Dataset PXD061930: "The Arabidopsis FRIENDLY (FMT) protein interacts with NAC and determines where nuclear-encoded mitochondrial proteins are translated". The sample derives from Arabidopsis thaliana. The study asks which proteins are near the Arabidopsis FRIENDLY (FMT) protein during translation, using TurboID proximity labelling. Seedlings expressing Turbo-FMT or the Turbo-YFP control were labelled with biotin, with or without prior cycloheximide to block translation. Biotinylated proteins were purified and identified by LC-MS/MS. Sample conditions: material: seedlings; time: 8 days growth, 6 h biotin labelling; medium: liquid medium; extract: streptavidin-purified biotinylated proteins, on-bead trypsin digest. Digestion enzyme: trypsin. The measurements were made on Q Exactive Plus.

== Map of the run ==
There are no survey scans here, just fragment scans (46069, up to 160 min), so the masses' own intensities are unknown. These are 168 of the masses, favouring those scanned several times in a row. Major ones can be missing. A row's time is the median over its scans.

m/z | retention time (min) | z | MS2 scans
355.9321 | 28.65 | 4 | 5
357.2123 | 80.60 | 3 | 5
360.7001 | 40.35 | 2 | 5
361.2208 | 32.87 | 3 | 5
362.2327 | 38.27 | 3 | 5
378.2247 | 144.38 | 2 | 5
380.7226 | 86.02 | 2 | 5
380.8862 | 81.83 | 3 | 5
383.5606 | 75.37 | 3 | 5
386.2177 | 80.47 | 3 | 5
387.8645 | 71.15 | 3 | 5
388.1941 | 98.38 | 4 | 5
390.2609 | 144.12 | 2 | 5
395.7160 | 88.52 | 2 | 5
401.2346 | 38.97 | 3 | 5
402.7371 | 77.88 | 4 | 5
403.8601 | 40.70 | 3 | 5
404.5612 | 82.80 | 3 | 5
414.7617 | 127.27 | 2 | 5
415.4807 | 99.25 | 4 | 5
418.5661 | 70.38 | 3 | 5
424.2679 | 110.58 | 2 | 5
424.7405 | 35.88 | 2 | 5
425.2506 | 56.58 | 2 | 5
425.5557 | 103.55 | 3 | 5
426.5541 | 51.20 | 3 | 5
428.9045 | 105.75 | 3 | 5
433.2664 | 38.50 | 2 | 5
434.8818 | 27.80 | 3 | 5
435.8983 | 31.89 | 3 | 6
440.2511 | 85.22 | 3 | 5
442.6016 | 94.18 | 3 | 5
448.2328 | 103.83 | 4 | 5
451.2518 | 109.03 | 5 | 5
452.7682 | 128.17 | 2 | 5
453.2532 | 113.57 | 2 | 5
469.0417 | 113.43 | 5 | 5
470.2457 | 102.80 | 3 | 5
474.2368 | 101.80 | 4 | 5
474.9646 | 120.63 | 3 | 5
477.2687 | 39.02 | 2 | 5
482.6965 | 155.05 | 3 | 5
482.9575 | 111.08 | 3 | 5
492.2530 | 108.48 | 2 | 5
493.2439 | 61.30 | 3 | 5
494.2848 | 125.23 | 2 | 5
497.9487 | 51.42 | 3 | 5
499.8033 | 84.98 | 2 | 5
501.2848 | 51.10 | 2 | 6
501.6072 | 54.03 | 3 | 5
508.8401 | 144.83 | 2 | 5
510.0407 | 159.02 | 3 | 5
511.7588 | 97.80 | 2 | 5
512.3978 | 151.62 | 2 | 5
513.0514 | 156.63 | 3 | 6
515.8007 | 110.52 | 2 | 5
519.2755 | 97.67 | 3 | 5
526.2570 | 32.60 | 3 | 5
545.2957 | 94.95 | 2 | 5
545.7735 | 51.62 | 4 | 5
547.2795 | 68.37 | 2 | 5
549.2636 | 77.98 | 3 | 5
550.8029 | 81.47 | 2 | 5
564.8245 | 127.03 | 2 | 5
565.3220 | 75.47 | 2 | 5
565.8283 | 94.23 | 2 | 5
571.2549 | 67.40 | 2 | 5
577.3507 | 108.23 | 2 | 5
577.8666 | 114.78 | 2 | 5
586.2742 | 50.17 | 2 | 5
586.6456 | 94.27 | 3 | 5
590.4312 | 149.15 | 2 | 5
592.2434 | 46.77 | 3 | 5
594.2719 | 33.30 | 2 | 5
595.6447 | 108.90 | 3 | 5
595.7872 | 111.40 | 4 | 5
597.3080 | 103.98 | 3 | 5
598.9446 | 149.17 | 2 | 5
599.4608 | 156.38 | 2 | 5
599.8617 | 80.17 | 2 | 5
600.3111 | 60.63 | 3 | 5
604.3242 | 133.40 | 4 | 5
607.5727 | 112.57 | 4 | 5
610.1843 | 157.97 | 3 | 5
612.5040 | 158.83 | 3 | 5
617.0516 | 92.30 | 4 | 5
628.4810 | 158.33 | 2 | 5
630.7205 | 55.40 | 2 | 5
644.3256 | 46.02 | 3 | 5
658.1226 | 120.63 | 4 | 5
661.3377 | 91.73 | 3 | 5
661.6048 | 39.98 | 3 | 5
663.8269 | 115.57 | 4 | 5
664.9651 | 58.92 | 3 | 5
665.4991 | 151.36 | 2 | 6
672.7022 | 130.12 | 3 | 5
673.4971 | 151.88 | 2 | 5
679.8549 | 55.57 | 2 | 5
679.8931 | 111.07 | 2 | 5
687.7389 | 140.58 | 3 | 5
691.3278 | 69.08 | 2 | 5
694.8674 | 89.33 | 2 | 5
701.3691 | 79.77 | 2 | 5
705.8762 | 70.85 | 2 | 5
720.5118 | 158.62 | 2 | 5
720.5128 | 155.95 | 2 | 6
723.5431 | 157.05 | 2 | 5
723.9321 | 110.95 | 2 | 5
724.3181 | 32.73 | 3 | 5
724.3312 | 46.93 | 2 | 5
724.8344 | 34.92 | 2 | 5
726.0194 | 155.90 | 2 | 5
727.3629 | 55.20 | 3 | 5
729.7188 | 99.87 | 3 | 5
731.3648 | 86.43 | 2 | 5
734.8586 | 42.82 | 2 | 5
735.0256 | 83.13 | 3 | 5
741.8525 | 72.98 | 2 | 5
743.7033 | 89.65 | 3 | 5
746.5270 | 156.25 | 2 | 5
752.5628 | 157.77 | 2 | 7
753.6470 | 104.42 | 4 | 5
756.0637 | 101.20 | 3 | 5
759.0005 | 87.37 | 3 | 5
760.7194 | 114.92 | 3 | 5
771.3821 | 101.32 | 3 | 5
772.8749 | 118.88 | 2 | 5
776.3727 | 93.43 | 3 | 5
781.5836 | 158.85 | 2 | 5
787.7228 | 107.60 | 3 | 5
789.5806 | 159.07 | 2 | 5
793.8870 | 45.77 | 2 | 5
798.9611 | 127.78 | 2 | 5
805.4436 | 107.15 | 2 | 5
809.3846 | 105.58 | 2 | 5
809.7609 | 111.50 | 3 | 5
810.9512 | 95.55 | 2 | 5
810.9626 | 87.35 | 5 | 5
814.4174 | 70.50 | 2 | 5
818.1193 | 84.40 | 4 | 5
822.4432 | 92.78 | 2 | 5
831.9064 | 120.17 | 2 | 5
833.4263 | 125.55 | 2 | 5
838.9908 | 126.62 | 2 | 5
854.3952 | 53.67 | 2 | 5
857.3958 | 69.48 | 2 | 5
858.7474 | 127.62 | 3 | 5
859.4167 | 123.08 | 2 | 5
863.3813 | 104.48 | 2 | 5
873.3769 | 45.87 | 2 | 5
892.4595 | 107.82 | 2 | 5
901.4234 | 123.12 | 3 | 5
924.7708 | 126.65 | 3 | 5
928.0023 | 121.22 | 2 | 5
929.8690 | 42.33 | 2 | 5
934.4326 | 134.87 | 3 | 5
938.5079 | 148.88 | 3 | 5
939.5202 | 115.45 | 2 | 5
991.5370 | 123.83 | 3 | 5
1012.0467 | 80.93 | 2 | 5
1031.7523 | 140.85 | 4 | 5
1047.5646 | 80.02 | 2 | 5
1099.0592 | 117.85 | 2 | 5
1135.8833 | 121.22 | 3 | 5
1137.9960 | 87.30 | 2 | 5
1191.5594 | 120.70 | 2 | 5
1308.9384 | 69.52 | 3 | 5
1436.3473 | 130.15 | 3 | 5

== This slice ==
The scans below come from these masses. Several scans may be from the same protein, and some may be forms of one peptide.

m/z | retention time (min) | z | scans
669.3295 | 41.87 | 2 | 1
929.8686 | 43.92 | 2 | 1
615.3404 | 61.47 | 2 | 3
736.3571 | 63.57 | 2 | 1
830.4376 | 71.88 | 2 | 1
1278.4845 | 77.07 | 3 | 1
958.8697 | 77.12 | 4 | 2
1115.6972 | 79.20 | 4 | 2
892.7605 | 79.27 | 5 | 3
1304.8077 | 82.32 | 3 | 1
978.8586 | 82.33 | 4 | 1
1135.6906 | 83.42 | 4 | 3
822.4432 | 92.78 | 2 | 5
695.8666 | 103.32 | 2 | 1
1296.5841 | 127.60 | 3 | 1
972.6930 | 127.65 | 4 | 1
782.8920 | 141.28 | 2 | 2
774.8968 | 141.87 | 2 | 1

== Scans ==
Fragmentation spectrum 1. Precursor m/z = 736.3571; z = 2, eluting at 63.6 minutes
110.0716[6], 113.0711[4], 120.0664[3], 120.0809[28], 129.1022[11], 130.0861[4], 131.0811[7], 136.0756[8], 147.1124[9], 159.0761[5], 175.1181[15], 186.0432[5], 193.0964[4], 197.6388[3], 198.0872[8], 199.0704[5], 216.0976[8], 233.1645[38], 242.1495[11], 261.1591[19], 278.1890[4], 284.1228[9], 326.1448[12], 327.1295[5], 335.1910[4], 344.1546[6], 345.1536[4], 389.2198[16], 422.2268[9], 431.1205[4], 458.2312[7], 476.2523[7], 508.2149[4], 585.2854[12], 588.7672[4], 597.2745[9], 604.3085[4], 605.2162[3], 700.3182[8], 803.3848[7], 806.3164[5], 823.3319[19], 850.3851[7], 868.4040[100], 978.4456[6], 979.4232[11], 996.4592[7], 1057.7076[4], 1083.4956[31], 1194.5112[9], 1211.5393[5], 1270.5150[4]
Possible sequences:
#1 FLQSQPADYSTSK - 99%
Source protein: tRNA ligase 1 (RNL, Q0WL81)
Fragment matches:
120.0809: Imm-F
129.1022: y1-H2O
130.0861: y1-NH3
136.0756: Imm-Y
147.1124: y1
198.0872: int. QS-H2O
216.0976: int. QS
233.1645: a2
242.1495: int. LQ
261.1591: b2
284.1228: int. PAD
326.1448: int. QSQ-H2O
335.1910: y3
344.1546: int. QSQ
389.2198: b3
422.2268: y4
458.2312: b4-H2O
476.2523: b4
585.2854: y5
597.2745: y11-H2O^2
604.3085: b5
700.3182: y6
850.3851: y8-H2O
868.4040: y8
978.4456: y9-H2O
979.4232: y9-NH3
996.4592: y9
1083.4956: y10
1194.5112: y11-NH3
1211.5393: y11

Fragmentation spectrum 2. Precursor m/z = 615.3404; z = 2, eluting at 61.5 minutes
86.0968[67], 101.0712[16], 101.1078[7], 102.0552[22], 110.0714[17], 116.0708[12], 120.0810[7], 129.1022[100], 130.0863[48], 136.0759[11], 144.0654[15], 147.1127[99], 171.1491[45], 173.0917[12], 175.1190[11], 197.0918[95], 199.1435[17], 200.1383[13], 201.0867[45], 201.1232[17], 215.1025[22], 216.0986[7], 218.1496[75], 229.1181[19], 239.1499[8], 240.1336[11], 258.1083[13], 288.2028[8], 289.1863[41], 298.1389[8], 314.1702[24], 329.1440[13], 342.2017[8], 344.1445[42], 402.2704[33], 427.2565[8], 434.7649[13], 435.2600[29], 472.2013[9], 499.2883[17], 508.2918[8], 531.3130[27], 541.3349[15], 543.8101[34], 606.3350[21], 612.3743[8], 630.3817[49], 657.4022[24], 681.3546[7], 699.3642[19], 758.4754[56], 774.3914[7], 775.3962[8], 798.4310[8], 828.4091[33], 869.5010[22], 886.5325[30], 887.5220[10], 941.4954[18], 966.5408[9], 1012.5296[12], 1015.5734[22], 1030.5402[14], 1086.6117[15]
Possible sequences:
#1 (+42.01)-TAEQKVELAAK - 99%
Source protein: Nascent polypeptide-associated complex subunit alpha-like protein 3 (At5g13850, Q6ICZ8)
Fragment matches:
86.0968: Imm-L/I
101.0712: Imm-Q
101.1078: Imm-K
102.0552: Imm-E
116.0708: a1
129.1022: y1-H2O
130.0863: y1-NH3
144.0654: b1
147.1127: y1
173.0917: int. AE-CO
197.0918: b2-H2O
200.1383: y2-H2O
201.0867: int. AE
201.1232: y2-NH3
215.1025: b2
218.1496: y2
229.1181: int. VE
258.1083: int. EQ
289.1863: y3
314.1702: int. ELA
329.1440: int. AEQ
342.2017: int. VEL
344.1445: b3
402.2704: y4
434.7649: y8-H2O^2
435.2600: y8-NH3^2
472.2013: b4
499.2883: y9-H2O^2
508.2918: y9^2
531.3130: y5
543.8101: y10^2
606.3350: parent-H2O^2
612.3743: y6-H2O
630.3817: y6
681.3546: b6-H2O
699.3642: b6
758.4754: y7
828.4091: b7
869.5010: y8-NH3
886.5325: y8
941.4954: b8
1012.5296: b9
1015.5734: y9
1086.6117: y10

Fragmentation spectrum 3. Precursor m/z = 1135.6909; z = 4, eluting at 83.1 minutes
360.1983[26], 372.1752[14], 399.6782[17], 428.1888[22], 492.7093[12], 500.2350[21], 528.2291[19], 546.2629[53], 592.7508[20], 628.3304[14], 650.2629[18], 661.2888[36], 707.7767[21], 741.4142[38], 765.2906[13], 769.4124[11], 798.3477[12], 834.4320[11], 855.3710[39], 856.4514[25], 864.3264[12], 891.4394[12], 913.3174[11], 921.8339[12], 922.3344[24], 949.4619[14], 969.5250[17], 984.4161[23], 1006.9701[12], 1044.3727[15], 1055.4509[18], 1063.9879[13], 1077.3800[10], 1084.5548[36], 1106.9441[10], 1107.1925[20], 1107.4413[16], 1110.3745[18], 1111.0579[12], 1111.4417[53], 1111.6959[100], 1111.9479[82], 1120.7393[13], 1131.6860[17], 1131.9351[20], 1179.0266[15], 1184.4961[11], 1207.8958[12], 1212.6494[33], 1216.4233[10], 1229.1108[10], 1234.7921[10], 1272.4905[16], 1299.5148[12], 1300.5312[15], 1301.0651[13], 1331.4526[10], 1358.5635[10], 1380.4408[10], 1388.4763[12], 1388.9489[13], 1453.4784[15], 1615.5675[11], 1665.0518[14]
Possible sequences:
#1 LEEQKIDLDKPEVEDDDDNDEDDS(+79.97)EDDDEAEGHDGEAGGR - 98%
Source protein: Nascent polypeptide-associated complex subunit alpha-like protein 3 (At5g13850, Q6ICZ8)
Fragment matches:
360.1983: y4
372.1752: b3
399.6782: y8^2
428.1888: y9^2
492.7093: y10^2
500.2350: b4
528.2291: y11^2
546.2629: y6
592.7508: y12^2
628.3304: b5
650.2629: y13^2
661.2888: y7
707.7767: y14^2
741.4142: b6
765.2906: y15^2
769.4124: b13^2
798.3477: y8
855.3710: y9
856.4514: b7
864.3264: y17-H3PO4^2
891.4394: b15^2
913.3174: y17^2
921.8339: y18-H3PO4^2
922.3344: y18-H3PO4^2 iso1
969.5250: b8
984.4161: y10
1055.4509: y11
1063.9879: b18^2
1084.5548: b9
1184.4961: y12
1212.6494: b10
1299.5148: y13
1615.5675: y30-H3PO4^2

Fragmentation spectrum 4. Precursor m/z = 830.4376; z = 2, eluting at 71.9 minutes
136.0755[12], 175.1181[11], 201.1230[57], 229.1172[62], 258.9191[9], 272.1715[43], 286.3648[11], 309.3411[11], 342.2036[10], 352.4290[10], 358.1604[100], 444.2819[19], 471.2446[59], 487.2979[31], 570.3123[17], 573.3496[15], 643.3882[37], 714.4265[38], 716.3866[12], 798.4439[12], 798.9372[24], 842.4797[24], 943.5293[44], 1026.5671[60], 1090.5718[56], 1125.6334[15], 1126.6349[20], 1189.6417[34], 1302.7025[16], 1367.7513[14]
Possible sequences:
#1 DIELVM(+15.99)TQAGVSKPR - 99%
Source protein: Nascent polypeptide-associated complex subunit alpha-like protein 3 (At5g13850, Q6ICZ8)
Fragment matches:
175.1181: y1
201.1230: a2
229.1172: b2
272.1715: y2
342.2036: int. ELV
358.1604: b3
471.2446: b4
487.2979: y4
570.3123: b5
643.3882: y6
714.4265: y7
716.3866: y13^2
798.4439: parent-CH4SO^2
842.4797: y8
943.5293: y9
1026.5671: y10-CH4SO
1090.5718: y10
1125.6334: y11-CH4SO
1126.6349: y11-CH4SO iso1
1189.6417: y11
1302.7025: y12

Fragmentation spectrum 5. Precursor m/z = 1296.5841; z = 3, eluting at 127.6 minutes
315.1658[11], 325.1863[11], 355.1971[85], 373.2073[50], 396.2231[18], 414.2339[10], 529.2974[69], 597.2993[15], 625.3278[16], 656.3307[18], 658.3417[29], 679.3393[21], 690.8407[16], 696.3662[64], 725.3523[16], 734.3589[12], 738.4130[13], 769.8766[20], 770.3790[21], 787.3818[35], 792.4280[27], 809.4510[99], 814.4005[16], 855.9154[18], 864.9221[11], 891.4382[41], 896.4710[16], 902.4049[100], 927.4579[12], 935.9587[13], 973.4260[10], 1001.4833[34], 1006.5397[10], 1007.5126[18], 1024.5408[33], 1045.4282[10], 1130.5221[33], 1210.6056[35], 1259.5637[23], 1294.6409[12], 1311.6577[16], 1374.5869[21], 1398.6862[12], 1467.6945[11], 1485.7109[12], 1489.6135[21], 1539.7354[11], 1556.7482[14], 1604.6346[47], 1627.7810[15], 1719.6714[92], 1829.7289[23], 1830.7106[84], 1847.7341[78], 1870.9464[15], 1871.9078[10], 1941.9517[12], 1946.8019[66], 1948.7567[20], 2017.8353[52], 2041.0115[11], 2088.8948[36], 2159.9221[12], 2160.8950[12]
Possible sequences:
#1 APNLSNVISQGETSSAATAAAVQDDDDEEVDEEGVEPK - 99%
Source protein: Nascent polypeptide-associated complex subunit alpha-like protein 3 (At5g13850, Q6ICZ8)
Fragment matches:
315.1658: int. NLS
325.1863: int. PNL
355.1971: y3-H2O
373.2073: y3
396.2231: b4
414.2339: int. LSNV
529.2974: y5
597.2993: b6
625.3278: int. PNLSNV
658.3417: y6
679.3393: b7-NH3
696.3662: b7
787.3818: y7
792.4280: b8-NH3
809.4510: b8
896.4710: b9
902.4049: y8
1001.4833: y9
1006.5397: b10-H2O
1007.5126: b10-NH3
1024.5408: b10
1130.5221: y10
1210.6056: b12
1259.5637: y11
1294.6409: b13-NH3
1311.6577: b13
1374.5869: y12
1398.6862: b14
1467.6945: b15-H2O
1485.7109: b15
1489.6135: y13
1539.7354: b16-NH3
1556.7482: b16
1604.6346: y14
1627.7810: b17
1719.6714: y15
1829.7289: y16-H2O
1830.7106: y16-NH3
1847.7341: y16
1941.9517: b21
1946.8019: y17
2017.8353: y18
2041.0115: b22
2088.8948: y19
2159.9221: y20

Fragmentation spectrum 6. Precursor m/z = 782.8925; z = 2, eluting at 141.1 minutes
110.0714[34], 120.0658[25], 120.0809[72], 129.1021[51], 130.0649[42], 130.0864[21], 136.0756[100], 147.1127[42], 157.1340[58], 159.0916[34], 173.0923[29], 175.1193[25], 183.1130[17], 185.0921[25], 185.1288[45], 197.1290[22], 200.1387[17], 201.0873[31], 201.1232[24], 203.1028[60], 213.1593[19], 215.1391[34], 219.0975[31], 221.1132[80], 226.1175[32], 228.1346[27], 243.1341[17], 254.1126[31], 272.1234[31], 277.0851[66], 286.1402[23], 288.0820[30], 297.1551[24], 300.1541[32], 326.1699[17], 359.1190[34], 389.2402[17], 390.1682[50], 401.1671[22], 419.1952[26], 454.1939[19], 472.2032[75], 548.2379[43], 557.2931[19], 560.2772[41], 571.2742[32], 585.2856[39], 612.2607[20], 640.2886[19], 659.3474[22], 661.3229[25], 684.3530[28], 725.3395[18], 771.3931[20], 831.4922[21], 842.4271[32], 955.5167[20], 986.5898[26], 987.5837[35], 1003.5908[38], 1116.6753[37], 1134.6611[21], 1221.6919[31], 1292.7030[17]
Possible sequences:
#1 LAN(+0.98)GDIVSAIM(+15.99)ELTT - 98%
Source protein: Nascent polypeptide-associated complex subunit alpha-like protein 3 (At5g13850, Q6ICZ8)
Fragment matches:
120.0658: y1
157.1340: a2
185.1288: b2
203.1028: y2-H2O
221.1132: y2
286.1402: int. GDI
288.0820: int. N(+0.98)GD
300.1541: b3
359.1190: int. AN(+0.98)GD
390.1682: int. IM(+15.99)E
401.1671: int. N(+0.98)GDI
419.1952: int. SAIM(+15.99)
454.1939: b5-H2O
472.2032: b5
557.2931: a6
585.2856: b6
684.3530: b7
771.3931: b8
842.4271: b9
955.5167: b10

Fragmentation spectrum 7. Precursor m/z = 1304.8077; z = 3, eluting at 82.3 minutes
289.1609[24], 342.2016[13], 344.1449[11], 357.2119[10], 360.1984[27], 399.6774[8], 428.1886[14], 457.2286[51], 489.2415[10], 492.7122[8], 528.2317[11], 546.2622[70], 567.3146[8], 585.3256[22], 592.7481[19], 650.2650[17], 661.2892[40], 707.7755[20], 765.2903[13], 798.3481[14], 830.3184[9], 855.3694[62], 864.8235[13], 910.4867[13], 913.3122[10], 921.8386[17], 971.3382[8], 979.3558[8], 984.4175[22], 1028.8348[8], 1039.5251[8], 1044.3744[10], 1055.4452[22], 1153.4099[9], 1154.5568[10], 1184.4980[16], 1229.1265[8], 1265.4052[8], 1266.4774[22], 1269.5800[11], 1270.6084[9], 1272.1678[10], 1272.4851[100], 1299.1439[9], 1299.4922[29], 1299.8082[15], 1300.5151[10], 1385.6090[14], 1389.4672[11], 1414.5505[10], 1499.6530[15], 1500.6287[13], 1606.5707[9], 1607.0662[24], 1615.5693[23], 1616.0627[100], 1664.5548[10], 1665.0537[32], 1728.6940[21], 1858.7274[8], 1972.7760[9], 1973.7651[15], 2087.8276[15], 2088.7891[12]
Against scan 3, this peptide measures about 627.33 Da lighter. The peaks in common include that scan's y11, y11^2, y12, y12^2, y13^2, y14^2, y15^2 and y17^2. Moved by the same mass: scan 3's b9 to 457.2286 (b4 here), b10 to 585.3256 (b5 here).
Possible sequences:
#1 IDLDKPEVEDDDDNDEDDS(+79.97)EDDDEAEGHDGEAGGR - 95%
Source protein: Nascent polypeptide-associated complex subunit alpha-like protein 3 (At5g13850, Q6ICZ8)
Fragment matches:
289.1609: y3
342.2016: b3
344.1449: int. DLD
357.2119: int. LDK
360.1984: y4
399.6774: y8^2
428.1886: y9^2
457.2286: b4
489.2415: y5
492.7122: y10^2
528.2317: y11^2
546.2622: y6
567.3146: b5-H2O
585.3256: b5
592.7481: y12^2
650.2650: y13^2
661.2892: y7
707.7755: y14^2
765.2903: y15^2
798.3481: y8
855.3694: y9
910.4867: b8
913.3122: y17^2
921.8386: y18-H3PO4^2
979.3558: y19-H3PO4^2
984.4175: y10
1039.5251: b9
1055.4452: y11
1154.5568: b10
1184.4980: y12
1269.5800: b11
1299.1439: parent-NH3^3
1414.5505: y14
1499.6530: b13
1615.5693: y30-H3PO4^2
1664.5548: y30^2
1665.0537: y30^2 iso1
1728.6940: b15
1972.7760: b17
1973.7651: b17 iso1
2087.8276: b18

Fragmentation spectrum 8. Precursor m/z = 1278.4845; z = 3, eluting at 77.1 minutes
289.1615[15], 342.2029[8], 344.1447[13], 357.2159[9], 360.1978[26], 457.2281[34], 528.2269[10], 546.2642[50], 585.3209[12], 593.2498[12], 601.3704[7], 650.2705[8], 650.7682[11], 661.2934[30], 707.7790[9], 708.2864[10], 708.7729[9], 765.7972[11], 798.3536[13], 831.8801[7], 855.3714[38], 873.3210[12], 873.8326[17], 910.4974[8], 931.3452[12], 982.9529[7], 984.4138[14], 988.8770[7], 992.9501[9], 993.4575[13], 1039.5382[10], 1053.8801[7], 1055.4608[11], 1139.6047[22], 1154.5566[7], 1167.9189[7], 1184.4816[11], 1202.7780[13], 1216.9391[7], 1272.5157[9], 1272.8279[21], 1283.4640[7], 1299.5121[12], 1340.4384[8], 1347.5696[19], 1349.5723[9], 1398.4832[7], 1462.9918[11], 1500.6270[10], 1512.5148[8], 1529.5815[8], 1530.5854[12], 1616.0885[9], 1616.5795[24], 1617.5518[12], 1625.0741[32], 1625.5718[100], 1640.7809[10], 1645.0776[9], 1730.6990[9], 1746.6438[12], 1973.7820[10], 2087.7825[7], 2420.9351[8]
Possible sequences:
#1 IDLDKPEVEDDDDN(+0.98)DEDDSEDDDEAEGHDGEAGGR - 50%
#2 other - 50%
Source protein: Nascent polypeptide-associated complex subunit alpha-like protein 3 (At5g13850, Q6ICZ8), if the peptide is right
Fragment matches:
289.1615: y3
342.2029: b3
344.1447: int. DLD
357.2159: int. LDK
360.1978: y4
457.2281: b4
528.2269: y11^2
546.2642: y6
585.3209: b5
650.2705: y13^2
650.7682: y13^2 iso1
661.2934: y7
707.7790: y14^2
708.2864: y14^2 iso1
798.3536: y8
855.3714: y9
873.3210: y17^2
910.4974: b8
984.4138: y10
1039.5382: b9
1055.4608: y11
1154.5566: b10
1167.9189: y22^2
1184.4816: y12
1272.8279: parent-NH3^3
1299.5121: y13
1340.4384: y25^2
1529.5815: y15
1530.5854: y15 iso1
1625.0741: y30^2
1625.5718: y30^2 iso1
1746.6438: y32^2
1973.7820: b17

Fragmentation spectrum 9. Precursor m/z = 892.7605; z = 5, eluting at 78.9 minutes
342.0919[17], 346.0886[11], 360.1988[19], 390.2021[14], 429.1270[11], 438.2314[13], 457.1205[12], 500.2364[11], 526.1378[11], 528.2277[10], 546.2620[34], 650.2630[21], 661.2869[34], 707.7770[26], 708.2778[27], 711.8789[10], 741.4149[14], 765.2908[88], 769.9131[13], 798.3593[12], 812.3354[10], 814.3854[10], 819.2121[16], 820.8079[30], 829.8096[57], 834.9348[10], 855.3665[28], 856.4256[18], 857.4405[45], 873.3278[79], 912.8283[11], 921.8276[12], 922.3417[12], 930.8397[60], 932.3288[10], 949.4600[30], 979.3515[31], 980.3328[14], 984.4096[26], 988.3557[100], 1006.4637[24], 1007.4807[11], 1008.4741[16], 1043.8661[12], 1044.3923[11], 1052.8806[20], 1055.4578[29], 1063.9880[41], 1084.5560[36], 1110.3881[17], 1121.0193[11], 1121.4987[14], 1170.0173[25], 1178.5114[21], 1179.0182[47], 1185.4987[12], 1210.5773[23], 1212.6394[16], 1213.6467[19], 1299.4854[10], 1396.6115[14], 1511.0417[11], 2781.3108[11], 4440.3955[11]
Compared with scan 3, this peptide measures about 79.97 Da lighter. Shared peaks include that scan's y8, y9, y10, y11, y11^2, y13^2, y14^2 and y15^2. Moved by the same mass, divided by the ion's charge: that scan's y17^2 to 873.3278.
Possible sequences:
#1 LEEQKIDLDKPEVEDDDDNDEDDSEDDDEAEGHDGEAGGR - 99%
Source protein: Nascent polypeptide-associated complex subunit alpha-like protein 3 (At5g13850, Q6ICZ8)
Fragment matches:
346.0886: int. DDD
360.1988: y4
500.2364: b4
528.2277: y11^2
546.2620: y6
650.2630: y13^2
661.2869: y7
707.7770: y14^2
708.2778: y14^2 iso1
741.4149: b6
765.2908: y15^2
798.3593: y8
820.8079: y16-H2O^2
829.8096: y16^2
855.3665: y9
856.4256: b7
873.3278: y17^2
921.8276: y18-H2O^2
922.3417: y18-NH3^2
930.8397: y18^2
979.3515: y19-H2O^2
984.4096: y10
988.3557: y19^2
1006.4637: b17^2
1043.8661: y20-H2O^2
1052.8806: y20^2
1055.4578: y11
1063.9880: b18^2
1084.5560: b9
1110.3881: y21^2
1121.0193: b19^2
1170.0173: b20-NH3^2
1178.5114: b20^2
1179.0182: b20^2 iso1
1212.6394: b10
1213.6467: b10 iso1

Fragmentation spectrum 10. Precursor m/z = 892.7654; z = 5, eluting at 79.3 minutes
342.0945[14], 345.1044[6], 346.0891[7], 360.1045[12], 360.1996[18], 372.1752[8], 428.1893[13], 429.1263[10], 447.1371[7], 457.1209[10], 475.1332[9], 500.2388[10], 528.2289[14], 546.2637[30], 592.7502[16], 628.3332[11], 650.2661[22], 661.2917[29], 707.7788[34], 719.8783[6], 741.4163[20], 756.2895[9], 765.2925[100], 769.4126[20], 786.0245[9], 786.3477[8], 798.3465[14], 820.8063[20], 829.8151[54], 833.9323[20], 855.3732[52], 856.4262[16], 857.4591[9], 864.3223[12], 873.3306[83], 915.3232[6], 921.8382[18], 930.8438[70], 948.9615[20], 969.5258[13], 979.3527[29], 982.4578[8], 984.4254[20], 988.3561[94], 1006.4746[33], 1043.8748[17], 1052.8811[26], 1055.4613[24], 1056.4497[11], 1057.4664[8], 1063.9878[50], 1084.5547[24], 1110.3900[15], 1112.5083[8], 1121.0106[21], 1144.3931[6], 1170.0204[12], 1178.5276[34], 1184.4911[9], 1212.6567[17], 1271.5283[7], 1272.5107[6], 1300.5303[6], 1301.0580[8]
The same precursor as scan 9 and at about the same time. Recurring here: that scan's y14^2, y15^2, y16^2, y17^2, y18^2, y19^2, y20^2 and y21^2.
Possible sequences:
#1 LEEQKIDLDKPEVEDDDDNDEDDSEDDDEAEGHDGEAGGR - 90%
Source protein: Nascent polypeptide-associated complex subunit alpha-like protein 3 (At5g13850, Q6ICZ8)
Fragment matches:
342.0945: int. EDD-H2O
345.1044: int. DDN
346.0891: int. DDD
360.1045: int. EDD
360.1996: y4
372.1752: b3
428.1893: y9^2
447.1371: int. EDDS
475.1332: int. EDDD
500.2388: b4
528.2289: y11^2
546.2637: y6
592.7502: y12^2
628.3332: b5
650.2661: y13^2
661.2917: y7
707.7788: y14^2
719.8783: b12^2
741.4163: b6
756.2895: y15-H2O^2
765.2925: y15^2
769.4126: b13^2
786.0245: b20^3
798.3465: y8
820.8063: y16-H2O^2
829.8151: y16^2
833.9323: b14^2
855.3732: y9
864.3223: y17-H2O^2
873.3306: y17^2
921.8382: y18-H2O^2
930.8438: y18^2
948.9615: b16^2
969.5258: b8
979.3527: y19-H2O^2
984.4254: y10
988.3561: y19^2
1006.4746: b17^2
1043.8748: y20-H2O^2
1052.8811: y20^2
1055.4613: y11
1063.9878: b18^2
1084.5547: b9
1110.3900: y21^2
1112.5083: b19-NH3^2
1121.0106: b19^2
1170.0204: b20-NH3^2
1178.5276: b20^2
1184.4911: y12
1212.6567: b10

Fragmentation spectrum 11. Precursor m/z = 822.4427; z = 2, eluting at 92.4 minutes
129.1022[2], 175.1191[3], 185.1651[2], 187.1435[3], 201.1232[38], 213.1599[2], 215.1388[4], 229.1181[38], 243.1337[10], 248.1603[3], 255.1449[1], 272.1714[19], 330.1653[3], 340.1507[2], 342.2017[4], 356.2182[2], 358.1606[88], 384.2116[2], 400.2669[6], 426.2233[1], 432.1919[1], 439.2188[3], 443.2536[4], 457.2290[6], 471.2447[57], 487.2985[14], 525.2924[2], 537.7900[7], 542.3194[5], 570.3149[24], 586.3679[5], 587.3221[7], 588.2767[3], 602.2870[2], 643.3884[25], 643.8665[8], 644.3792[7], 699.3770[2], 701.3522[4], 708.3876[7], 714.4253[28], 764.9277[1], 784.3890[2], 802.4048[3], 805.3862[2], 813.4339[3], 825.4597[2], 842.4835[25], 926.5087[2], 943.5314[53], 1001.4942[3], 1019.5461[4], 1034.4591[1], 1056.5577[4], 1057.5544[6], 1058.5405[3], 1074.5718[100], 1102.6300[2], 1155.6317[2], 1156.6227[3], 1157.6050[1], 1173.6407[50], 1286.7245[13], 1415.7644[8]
Against scan 4, the neutral mass is about 15.99 Da lighter. Recurring here: that scan's b5, y1, y2, y4, y6, y7, y8 and y9. Moved by the same mass, divided by the ion's charge: that scan's y10 to 1074.5718, y11 to 1173.6407, y12 to 1286.7245, y13^2 to 708.3876.
Possible sequences:
#1 DIELVMTQAGVSKPR - 99%
Source protein: Nascent polypeptide-associated complex subunit alpha-like protein 3 (At5g13850, Q6ICZ8)
Fragment matches:
175.1191: y1
185.1651: int. LV-CO
201.1232: a2
213.1599: int. LV
215.1388: int. IE-CO
229.1181: b2
243.1337: int. IE
255.1449: y2-NH3
272.1714: y2
330.1653: a3
340.1507: b3-H2O
342.2017: int. ELV
356.2182: int. IEL
358.1606: b3
400.2669: y3
432.1919: int. MTQA
471.2447: b4
487.2985: y4
537.7900: y10^2
542.3194: a5
570.3149: b5
586.3679: y5
587.3221: y11^2
643.3884: y6
643.8665: y12^2
699.3770: y13-H2O^2
701.3522: b6
708.3876: y13^2
714.4253: y7
764.9277: y14^2
784.3890: b7-H2O
802.4048: b7
813.4339: parent-H2O^2
825.4597: y8-NH3
842.4835: y8
926.5087: y9-NH3
943.5314: y9
1001.4942: b9
1056.5577: y10-H2O
1057.5544: y10-NH3
1074.5718: y10
1155.6317: y11-H2O
1156.6227: y11-NH3
1173.6407: y11
1286.7245: y12
1415.7644: y13

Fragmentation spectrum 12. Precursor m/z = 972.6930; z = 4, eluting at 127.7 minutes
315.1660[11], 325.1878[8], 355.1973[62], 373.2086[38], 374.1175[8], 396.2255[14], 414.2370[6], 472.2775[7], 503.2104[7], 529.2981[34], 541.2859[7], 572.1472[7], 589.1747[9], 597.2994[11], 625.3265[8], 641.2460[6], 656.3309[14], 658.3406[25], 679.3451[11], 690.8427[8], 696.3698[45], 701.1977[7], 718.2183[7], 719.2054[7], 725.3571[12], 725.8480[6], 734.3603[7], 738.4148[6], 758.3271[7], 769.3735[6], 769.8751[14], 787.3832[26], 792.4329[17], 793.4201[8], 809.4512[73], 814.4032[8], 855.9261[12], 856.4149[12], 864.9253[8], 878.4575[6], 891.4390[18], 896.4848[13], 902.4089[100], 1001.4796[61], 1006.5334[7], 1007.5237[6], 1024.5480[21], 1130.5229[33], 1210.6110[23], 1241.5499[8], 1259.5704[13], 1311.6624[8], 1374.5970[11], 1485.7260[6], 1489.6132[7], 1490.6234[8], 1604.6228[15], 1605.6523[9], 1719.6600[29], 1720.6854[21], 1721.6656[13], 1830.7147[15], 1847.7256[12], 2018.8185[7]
The same neutral mass as scan 5, in a different charge state and at about the same time. Shared peaks include scan 5's y8, y9, y10, y11, y12, y13, y15 and y16.
Possible sequences:
#1 APNLSNVISQGETSSAATAAAVQDDDDEEVDEEGVEPK - 99%
Source protein: Nascent polypeptide-associated complex subunit alpha-like protein 3 (At5g13850, Q6ICZ8)
Fragment matches:
315.1660: int. NLS
325.1878: int. PNL
355.1973: y3-H2O
373.2086: y3
374.1175: int. DEE
396.2255: b4
414.2370: int. LSNV
472.2775: y4
529.2981: y5
597.2994: b6
625.3265: int. PNLSNV
658.3406: y6
679.3451: b7-NH3
696.3698: b7
769.3735: y7-H2O
787.3832: y7
792.4329: b8-NH3
809.4512: b8
896.4848: b9
902.4089: y8
1001.4796: y9
1006.5334: b10-H2O
1007.5237: b10-NH3
1024.5480: b10
1130.5229: y10
1210.6110: b12
1241.5499: y11-H2O
1259.5704: y11
1311.6624: b13
1374.5970: y12
1485.7260: b15
1489.6132: y13
1490.6234: y13 iso1
1719.6600: y15
1830.7147: y16-NH3
1847.7256: y16

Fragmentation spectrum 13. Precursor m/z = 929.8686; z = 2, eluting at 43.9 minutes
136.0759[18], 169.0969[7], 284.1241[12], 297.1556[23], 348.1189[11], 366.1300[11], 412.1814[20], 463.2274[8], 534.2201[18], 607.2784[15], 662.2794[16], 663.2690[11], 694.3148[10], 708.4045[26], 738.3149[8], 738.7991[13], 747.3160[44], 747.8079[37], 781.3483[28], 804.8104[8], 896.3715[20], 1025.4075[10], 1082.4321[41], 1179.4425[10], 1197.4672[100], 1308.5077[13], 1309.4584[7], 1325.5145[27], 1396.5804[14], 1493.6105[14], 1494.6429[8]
Possible sequences: unassigned

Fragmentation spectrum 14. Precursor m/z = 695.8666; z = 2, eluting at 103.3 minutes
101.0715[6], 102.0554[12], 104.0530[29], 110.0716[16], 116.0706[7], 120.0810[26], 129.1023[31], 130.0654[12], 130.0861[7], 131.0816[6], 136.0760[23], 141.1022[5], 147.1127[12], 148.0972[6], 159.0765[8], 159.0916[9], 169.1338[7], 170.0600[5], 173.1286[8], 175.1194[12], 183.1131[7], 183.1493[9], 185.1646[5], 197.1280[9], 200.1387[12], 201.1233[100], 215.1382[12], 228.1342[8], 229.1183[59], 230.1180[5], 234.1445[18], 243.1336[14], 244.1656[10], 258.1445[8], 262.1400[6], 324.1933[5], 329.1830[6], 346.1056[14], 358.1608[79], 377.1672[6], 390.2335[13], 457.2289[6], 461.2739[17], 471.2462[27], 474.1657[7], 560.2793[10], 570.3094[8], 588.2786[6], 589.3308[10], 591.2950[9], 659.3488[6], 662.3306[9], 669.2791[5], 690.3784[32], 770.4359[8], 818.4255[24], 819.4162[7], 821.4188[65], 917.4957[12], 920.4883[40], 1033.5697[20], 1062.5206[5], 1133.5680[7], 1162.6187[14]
Against scan 11, the neutral mass is about 253.15 Da lighter. Recurring here: that scan's b2, b3, b4 and b5. Moved by the same mass: scan 11's y3 to 147.1127 (y1 here), y4 to 234.1445 (y2 here), y6 to 390.2335 (y4 here), y7 to 461.2739 (y5 here), y8 to 589.3308 (y6 here).
Possible sequences:
#1 DIELVMTQAGVSK - 99%
Source protein: Nascent polypeptide-associated complex subunit alpha-like protein 3 (At5g13850, Q6ICZ8)
Fragment matches:
101.0715: Imm-Q
102.0554: Imm-E
104.0530: Imm-M
129.1023: y1-H2O
130.0861: y1-NH3
147.1127: y1
201.1233: a2
215.1382: int. IE-CO
228.1342: int. AGV
229.1183: b2
234.1445: y2
243.1336: int. IE
358.1608: b3
390.2335: y4
461.2739: y5
471.2462: b4
570.3094: b5
589.3308: y6
690.3784: y7
821.4188: y8
920.4883: y9
1033.5697: y10
1162.6187: y11

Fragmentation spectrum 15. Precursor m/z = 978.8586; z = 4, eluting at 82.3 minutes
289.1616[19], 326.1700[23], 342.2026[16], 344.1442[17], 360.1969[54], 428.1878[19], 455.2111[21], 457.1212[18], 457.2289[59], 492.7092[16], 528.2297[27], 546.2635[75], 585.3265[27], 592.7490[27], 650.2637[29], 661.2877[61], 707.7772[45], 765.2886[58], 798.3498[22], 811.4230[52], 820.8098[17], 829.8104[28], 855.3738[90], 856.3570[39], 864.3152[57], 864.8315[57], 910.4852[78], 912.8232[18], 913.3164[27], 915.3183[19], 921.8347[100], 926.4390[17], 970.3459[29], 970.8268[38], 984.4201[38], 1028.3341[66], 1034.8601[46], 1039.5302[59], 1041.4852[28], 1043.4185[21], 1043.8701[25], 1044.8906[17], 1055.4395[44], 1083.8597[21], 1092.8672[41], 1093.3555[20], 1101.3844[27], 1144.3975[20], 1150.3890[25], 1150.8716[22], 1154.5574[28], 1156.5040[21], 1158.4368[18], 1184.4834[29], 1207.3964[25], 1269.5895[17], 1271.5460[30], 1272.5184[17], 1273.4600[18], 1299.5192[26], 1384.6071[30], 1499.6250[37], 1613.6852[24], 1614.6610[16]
The same neutral mass as scan 7, at another charge and at about the same time. The peaks in common include that scan's y11, y11^2, y12, y12^2, y13^2, y14^2, y15^2 and y17^2.
Possible sequences:
#1 IDLDKPEVEDDDDNDEDDS(+79.97)EDDDEAEGHDGEAGGR - 95%
Source protein: Nascent polypeptide-associated complex subunit alpha-like protein 3 (At5g13850, Q6ICZ8)
Fragment matches:
289.1616: y3
326.1700: int. PEV
342.2026: b3
344.1442: int. DLD
360.1969: y4
428.1878: y9^2
455.2111: int. PEVE
457.2289: b4
492.7092: y10^2
528.2297: y11^2
546.2635: y6
585.3265: b5
592.7490: y12^2
650.2637: y13^2
661.2877: y7
707.7772: y14^2
765.2886: y15^2
798.3498: y8
811.4230: b7
820.8098: y16-H2O^2
829.8104: y16^2
855.3738: y9
856.3570: b15-NH3^2
864.3152: y17-H3PO4^2
910.4852: b8
913.3164: y17^2
921.8347: y18-H3PO4^2
970.8268: y18^2
984.4201: y10
1028.3341: y19^2
1039.5302: b9
1043.8701: y20-H3PO4^2
1055.4395: y11
1083.8597: y20-H2O^2
1092.8672: y20^2
1101.3844: y21-H3PO4^2
1150.3890: y21^2
1154.5574: b10
1184.4834: y12
1207.3964: y22^2
1269.5895: b11
1299.5192: y13
1384.6071: b12
1499.6250: b13
1613.6852: b14

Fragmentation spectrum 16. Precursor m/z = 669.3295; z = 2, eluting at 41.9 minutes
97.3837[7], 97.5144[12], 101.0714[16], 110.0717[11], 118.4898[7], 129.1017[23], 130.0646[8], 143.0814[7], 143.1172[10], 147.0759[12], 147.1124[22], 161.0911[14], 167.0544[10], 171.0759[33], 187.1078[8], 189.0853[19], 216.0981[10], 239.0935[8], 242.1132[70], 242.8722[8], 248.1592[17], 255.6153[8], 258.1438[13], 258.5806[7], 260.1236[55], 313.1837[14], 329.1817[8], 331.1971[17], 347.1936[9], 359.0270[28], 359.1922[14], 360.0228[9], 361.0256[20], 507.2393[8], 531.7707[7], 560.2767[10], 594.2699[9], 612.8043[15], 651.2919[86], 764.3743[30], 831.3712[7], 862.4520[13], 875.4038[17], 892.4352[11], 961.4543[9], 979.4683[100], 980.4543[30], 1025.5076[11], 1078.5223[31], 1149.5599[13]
Possible sequences:
#1 TSAVSQIGSSGDTK - 99%
Source protein: tRNA ligase 1 (RNL, Q0WL81)
Fragment matches:
101.0714: Imm-Q
129.1017: y1-H2O
147.1124: y1
161.0911: a2
171.0759: b2-H2O
187.1078: int. VS
189.0853: b2
216.0981: int. SQ
242.1132: b3-H2O
248.1592: y2
258.1438: int. SAV
260.1236: b3
329.1817: int. SQI
331.1971: a4
359.1922: b4
507.2393: y5
594.2699: y6
651.2919: y7
764.3743: y8
875.4038: y9-NH3
892.4352: y9
961.4543: y10-H2O
979.4683: y10
1078.5223: y11
1149.5599: y12

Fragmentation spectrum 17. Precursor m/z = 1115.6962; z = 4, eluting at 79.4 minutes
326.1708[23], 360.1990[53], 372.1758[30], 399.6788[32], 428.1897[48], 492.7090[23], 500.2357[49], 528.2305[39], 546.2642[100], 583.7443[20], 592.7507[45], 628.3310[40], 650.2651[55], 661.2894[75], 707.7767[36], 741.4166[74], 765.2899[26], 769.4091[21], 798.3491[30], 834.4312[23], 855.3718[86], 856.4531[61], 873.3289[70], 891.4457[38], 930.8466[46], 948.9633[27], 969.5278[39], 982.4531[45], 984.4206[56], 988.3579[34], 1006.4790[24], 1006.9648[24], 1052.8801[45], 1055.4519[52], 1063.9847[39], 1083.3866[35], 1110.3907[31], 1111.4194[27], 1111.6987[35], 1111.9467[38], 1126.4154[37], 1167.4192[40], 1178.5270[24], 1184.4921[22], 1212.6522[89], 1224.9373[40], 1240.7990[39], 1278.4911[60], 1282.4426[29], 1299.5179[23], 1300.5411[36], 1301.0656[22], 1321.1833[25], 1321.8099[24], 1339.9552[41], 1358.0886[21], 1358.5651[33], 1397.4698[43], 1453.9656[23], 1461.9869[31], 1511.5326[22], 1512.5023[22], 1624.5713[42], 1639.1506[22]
Same neutral mass as scan 9, in a different charge state and at about the same time. The peaks in common include scan 9's y13^2, y14^2, y15^2, y17^2, y18^2, y19^2, y20^2 and y21^2.
Possible sequences:
#1 LEEQKIDLDKPEVEDDDDNDEDDSEDDDEAEGHDGEAGGR - 99%
Source protein: Nascent polypeptide-associated complex subunit alpha-like protein 3 (At5g13850, Q6ICZ8)
Fragment matches:
326.1708: int. PEV
360.1990: y4
372.1758: b3
399.6788: y8^2
428.1897: y9^2
492.7090: y10^2
500.2357: b4
528.2305: y11^2
546.2642: y6
583.7443: y12-H2O^2
592.7507: y12^2
628.3310: b5
650.2651: y13^2
661.2894: y7
707.7767: y14^2
741.4166: b6
765.2899: y15^2
769.4091: b13^2
798.3491: y8
855.3718: y9
856.4531: b7
873.3289: y17^2
891.4457: b15^2
930.8466: y18^2
948.9633: b16^2
969.5278: b8
984.4206: y10
988.3579: y19^2
1006.4790: b17^2
1052.8801: y20^2
1055.4519: y11
1063.9847: b18^2
1083.3866: y30^3
1110.3907: y21^2
1167.4192: y22^2
1178.5270: b20^2
1184.4921: y12
1212.6522: b10
1224.9373: y23^2
1282.4426: y24^2
1299.5179: y13
1300.5411: b22^2
1339.9552: y25^2
1397.4698: y26^2
1461.9869: y27^2
1511.5326: y28^2
1624.5713: y30^2

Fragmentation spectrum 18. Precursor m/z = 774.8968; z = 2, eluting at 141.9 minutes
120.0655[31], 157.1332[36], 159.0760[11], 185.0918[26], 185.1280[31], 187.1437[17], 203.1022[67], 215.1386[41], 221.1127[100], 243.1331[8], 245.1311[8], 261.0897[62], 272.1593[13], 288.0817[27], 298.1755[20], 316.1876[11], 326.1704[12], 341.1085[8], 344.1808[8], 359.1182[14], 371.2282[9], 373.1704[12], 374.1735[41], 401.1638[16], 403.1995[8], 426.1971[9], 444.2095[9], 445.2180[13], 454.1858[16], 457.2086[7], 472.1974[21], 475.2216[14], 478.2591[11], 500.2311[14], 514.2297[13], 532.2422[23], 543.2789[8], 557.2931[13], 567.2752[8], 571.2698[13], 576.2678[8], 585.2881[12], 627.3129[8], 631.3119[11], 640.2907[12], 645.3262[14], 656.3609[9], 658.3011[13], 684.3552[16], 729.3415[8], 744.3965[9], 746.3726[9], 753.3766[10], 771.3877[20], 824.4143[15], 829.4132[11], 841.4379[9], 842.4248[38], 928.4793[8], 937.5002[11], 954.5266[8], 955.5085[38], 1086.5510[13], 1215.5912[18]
Against scan 6, the neutral mass is about 15.99 Da lighter. The peaks in common include that scan's b2, b6, b7, b8, b9, b10, y1 and y2.
Possible sequences:
#1 LAN(+0.98)GDIVSAIMELTT - 95%
Source protein: Nascent polypeptide-associated complex subunit alpha-like protein 3 (At5g13850, Q6ICZ8)
Fragment matches:
120.0655: y1
157.1332: a2
159.0760: int. SA
185.1280: b2
187.1437: int. LT-CO
203.1022: y2-H2O
215.1386: int. LT
221.1127: y2
243.1331: int. EL
245.1311: int. IM
261.0897: int. ME
272.1593: a3
288.0817: int. N(+0.98)GD
316.1876: y3-H2O
326.1704: int. ELT-H2O
344.1808: int. ELT
359.1182: int. AN(+0.98)GD
371.2282: int. IVSA
374.1735: int. IME
401.1638: int. N(+0.98)GDI
403.1995: int. SAIM
475.2216: int. MELT
557.2931: a6
567.2752: b6-H2O
576.2678: y5-H2O
585.2881: b6
656.3609: a7
684.3552: b7
753.3766: b8-H2O
771.3877: b8
824.4143: b9-H2O
842.4248: b9
937.5002: b10-H2O
955.5085: b10
1086.5510: b11
1215.5912: b12

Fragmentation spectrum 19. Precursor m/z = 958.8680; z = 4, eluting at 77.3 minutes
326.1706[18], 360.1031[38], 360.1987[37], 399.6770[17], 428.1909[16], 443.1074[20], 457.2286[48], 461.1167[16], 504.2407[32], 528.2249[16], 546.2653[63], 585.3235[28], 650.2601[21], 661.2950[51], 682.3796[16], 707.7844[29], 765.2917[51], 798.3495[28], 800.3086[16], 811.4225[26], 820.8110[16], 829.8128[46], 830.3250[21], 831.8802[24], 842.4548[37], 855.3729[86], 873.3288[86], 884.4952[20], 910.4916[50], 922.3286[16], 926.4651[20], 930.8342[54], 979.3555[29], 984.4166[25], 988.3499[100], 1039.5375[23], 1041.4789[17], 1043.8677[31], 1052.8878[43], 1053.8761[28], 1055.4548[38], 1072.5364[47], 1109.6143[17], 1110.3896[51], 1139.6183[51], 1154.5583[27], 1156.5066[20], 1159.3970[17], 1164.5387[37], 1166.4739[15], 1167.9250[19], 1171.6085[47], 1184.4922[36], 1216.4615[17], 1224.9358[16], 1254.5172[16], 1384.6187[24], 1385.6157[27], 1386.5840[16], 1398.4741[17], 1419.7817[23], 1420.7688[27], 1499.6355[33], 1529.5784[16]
Relative to scan 7, this peptide measures about 79.96 Da lighter. Shared peaks include that scan's y9^2, y10, y11, y11^2, y12, y13^2, y14^2 and y15^2. Shifted by that mass, divided by the ion's charge: that scan's y17^2 to 873.3288.
Possible sequences:
#1 IDLDKPEVEDDDDNDEDDSEDDDEAEGHDGEAGGR - 99%
Source protein: Nascent polypeptide-associated complex subunit alpha-like protein 3 (At5g13850, Q6ICZ8)
Fragment matches:
326.1706: int. PEV
360.1031: int. EDD
360.1987: y4
399.6770: y8^2
428.1909: y9^2
457.2286: b4
461.1167: int. DDDD
528.2249: y11^2
546.2653: y6
585.3235: b5
650.2601: y13^2
661.2950: y7
682.3796: b6
707.7844: y14^2
765.2917: y15^2
798.3495: y8
811.4225: b7
820.8110: y16-H2O^2
829.8128: y16^2
855.3729: y9
873.3288: y17^2
910.4916: b8
922.3286: y18-NH3^2
930.8342: y18^2
979.3555: y19-H2O^2
984.4166: y10
988.3499: y19^2
1039.5375: b9
1043.8677: y20-H2O^2
1052.8878: y20^2
1055.4548: y11
1110.3896: y21^2
1154.5583: b10
1166.4739: y12-H2O
1184.4922: y12
1224.9358: y23^2
1384.6187: b12
1385.6157: b12 iso1
1499.6355: b13
1529.5784: y15

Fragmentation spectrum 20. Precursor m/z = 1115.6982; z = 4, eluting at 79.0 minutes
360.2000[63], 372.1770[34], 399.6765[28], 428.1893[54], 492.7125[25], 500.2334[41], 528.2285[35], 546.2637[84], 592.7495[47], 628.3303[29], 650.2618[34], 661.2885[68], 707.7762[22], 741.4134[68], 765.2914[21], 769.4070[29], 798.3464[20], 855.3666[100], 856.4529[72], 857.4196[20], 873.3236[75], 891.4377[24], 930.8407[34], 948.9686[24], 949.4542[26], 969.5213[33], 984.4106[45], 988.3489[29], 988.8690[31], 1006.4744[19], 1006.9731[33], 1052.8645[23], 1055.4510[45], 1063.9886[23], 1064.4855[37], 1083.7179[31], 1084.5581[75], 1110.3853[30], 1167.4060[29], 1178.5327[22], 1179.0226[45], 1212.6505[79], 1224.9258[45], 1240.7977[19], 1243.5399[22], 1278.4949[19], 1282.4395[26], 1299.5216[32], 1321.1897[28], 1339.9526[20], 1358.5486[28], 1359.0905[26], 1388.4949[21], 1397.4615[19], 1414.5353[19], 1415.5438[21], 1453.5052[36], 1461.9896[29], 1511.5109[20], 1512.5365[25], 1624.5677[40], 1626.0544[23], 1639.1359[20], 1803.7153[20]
Same neutral mass as scan 9, at another charge and at about the same time. Shared peaks include that scan's y13^2, y14^2, y15^2, y17^2, y18^2, y19^2, y20^2 and y21^2.
Possible sequences:
#1 LEEQKIDLDKPEVEDDDDNDEDDSEDDDEAEGHDGEAGGR - 99%
Source protein: Nascent polypeptide-associated complex subunit alpha-like protein 3 (At5g13850, Q6ICZ8)
Fragment matches:
360.2000: y4
372.1770: b3
399.6765: y8^2
428.1893: y9^2
492.7125: y10^2
500.2334: b4
528.2285: y11^2
546.2637: y6
592.7495: y12^2
628.3303: b5
650.2618: y13^2
661.2885: y7
707.7762: y14^2
741.4134: b6
765.2914: y15^2
769.4070: b13^2
798.3464: y8
855.3666: y9
856.4529: b7
873.3236: y17^2
891.4377: b15^2
930.8407: y18^2
948.9686: b16^2
969.5213: b8
984.4106: y10
988.3489: y19^2
1006.4744: b17^2
1006.9731: b17^2 iso1
1052.8645: y20^2
1055.4510: y11
1063.9886: b18^2
1064.4855: b18^2 iso1
1084.5581: b9
1110.3853: y21^2
1167.4060: y22^2
1178.5327: b20^2
1212.6505: b10
1224.9258: y23^2
1282.4395: y24^2
1299.5216: y13
1339.9526: y25^2
1397.4615: y26^2
1414.5353: y14
1415.5438: y14 iso1
1461.9896: y27^2
1511.5109: y28^2
1512.5365: y15-NH3
1624.5677: y30^2

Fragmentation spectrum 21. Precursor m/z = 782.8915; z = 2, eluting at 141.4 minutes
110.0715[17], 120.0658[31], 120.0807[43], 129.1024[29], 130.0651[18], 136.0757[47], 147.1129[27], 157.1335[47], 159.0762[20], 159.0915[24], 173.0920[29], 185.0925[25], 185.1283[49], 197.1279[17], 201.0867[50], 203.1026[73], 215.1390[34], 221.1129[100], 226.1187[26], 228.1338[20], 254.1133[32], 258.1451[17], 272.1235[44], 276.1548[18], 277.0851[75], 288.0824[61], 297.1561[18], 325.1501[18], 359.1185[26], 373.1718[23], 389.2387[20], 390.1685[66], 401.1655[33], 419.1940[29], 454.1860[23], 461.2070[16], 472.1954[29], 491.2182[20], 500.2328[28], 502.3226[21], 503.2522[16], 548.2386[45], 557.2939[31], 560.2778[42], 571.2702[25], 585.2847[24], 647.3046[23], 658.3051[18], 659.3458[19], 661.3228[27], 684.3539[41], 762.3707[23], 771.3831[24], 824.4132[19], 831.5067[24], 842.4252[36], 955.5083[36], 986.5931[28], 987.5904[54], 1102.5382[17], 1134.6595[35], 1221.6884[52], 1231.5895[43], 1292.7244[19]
The same precursor as scan 6 and at about the same time. Shared peaks include scan 6's b5, b6, b7, b8, b9, b10, y1 and y2.
Possible sequences:
#1 LAN(+0.98)GDIVSAIM(+15.99)ELTT - 95%
Source protein: Nascent polypeptide-associated complex subunit alpha-like protein 3 (At5g13850, Q6ICZ8)
Fragment matches:
120.0658: y1
157.1335: a2
185.1283: b2
203.1026: y2-H2O
221.1129: y2
258.1451: int. VSA
288.0824: int. N(+0.98)GD
359.1185: int. AN(+0.98)GD
390.1685: int. IM(+15.99)E
401.1655: int. N(+0.98)GDI
419.1940: int. SAIM(+15.99)
454.1860: b5-H2O
461.2070: int. AIM(+15.99)E
472.1954: b5
491.2182: int. M(+15.99)ELT
503.2522: int. IM(+15.99)EL
557.2939: a6
585.2847: b6
684.3539: b7
771.3831: b8
824.4132: b9-H2O
842.4252: b9
955.5083: b10
1102.5382: b11
1231.5895: b12

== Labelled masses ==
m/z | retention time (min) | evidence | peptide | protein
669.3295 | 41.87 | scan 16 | TSAVSQIGSSGDTK | RNL
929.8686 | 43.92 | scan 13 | unassigned | -
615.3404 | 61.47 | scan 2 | (+42.01)-TAEQKVELAAK | At5g13850
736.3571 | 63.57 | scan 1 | FLQSQPADYSTSK | RNL
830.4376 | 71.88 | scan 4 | DIELVM(+15.99)TQAGVSKPR | At5g13850
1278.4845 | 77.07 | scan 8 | IDLDKPEVEDDDDN(+0.98)DEDDSEDDDEAEGHDGEAGGR (only a guess) | At5g13850, if the peptide is right
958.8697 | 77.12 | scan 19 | IDLDKPEVEDDDDNDEDDSEDDDEAEGHDGEAGGR | At5g13850
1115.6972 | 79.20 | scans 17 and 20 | LEEQKIDLDKPEVEDDDDNDEDDSEDDDEAEGHDGEAGGR | At5g13850
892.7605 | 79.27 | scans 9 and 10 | LEEQKIDLDKPEVEDDDDNDEDDSEDDDEAEGHDGEAGGR | At5g13850
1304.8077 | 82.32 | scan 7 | IDLDKPEVEDDDDNDEDDS(+79.97)EDDDEAEGHDGEAGGR | At5g13850
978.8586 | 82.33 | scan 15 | IDLDKPEVEDDDDNDEDDS(+79.97)EDDDEAEGHDGEAGGR | At5g13850
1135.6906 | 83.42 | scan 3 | LEEQKIDLDKPEVEDDDDNDEDDS(+79.97)EDDDEAEGHDGEAGGR | At5g13850
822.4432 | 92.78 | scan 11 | DIELVMTQAGVSKPR | At5g13850
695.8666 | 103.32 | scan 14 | DIELVMTQAGVSK | At5g13850
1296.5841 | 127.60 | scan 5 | APNLSNVISQGETSSAATAAAVQDDDDEEVDEEGVEPK | At5g13850
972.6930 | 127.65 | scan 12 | APNLSNVISQGETSSAATAAAVQDDDDEEVDEEGVEPK | At5g13850
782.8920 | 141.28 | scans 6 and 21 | LAN(+0.98)GDIVSAIM(+15.99)ELTT | At5g13850
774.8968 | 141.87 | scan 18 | LAN(+0.98)GDIVSAIMELTT | At5g13850

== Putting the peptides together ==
- Scans 1 and 16: 2 peptides of tRNA ligase 1 (RNL, Q0WL81). These scans cover residues 73-86 and 415-427 of its 1104 residues.
- Scans 2, 3, 4, 5, 6, 7, 9, 10, 11, 12, 14, 15, 17, 18, 19, 20 and 21: 7 peptides of Nascent polypeptide-associated complex subunit alpha-like protein 3 (At5g13850, Q6ICZ8). These scans cover residues 2-52, 131-183 and 190-204 of its 204 residues. Scan 8 may belong here too.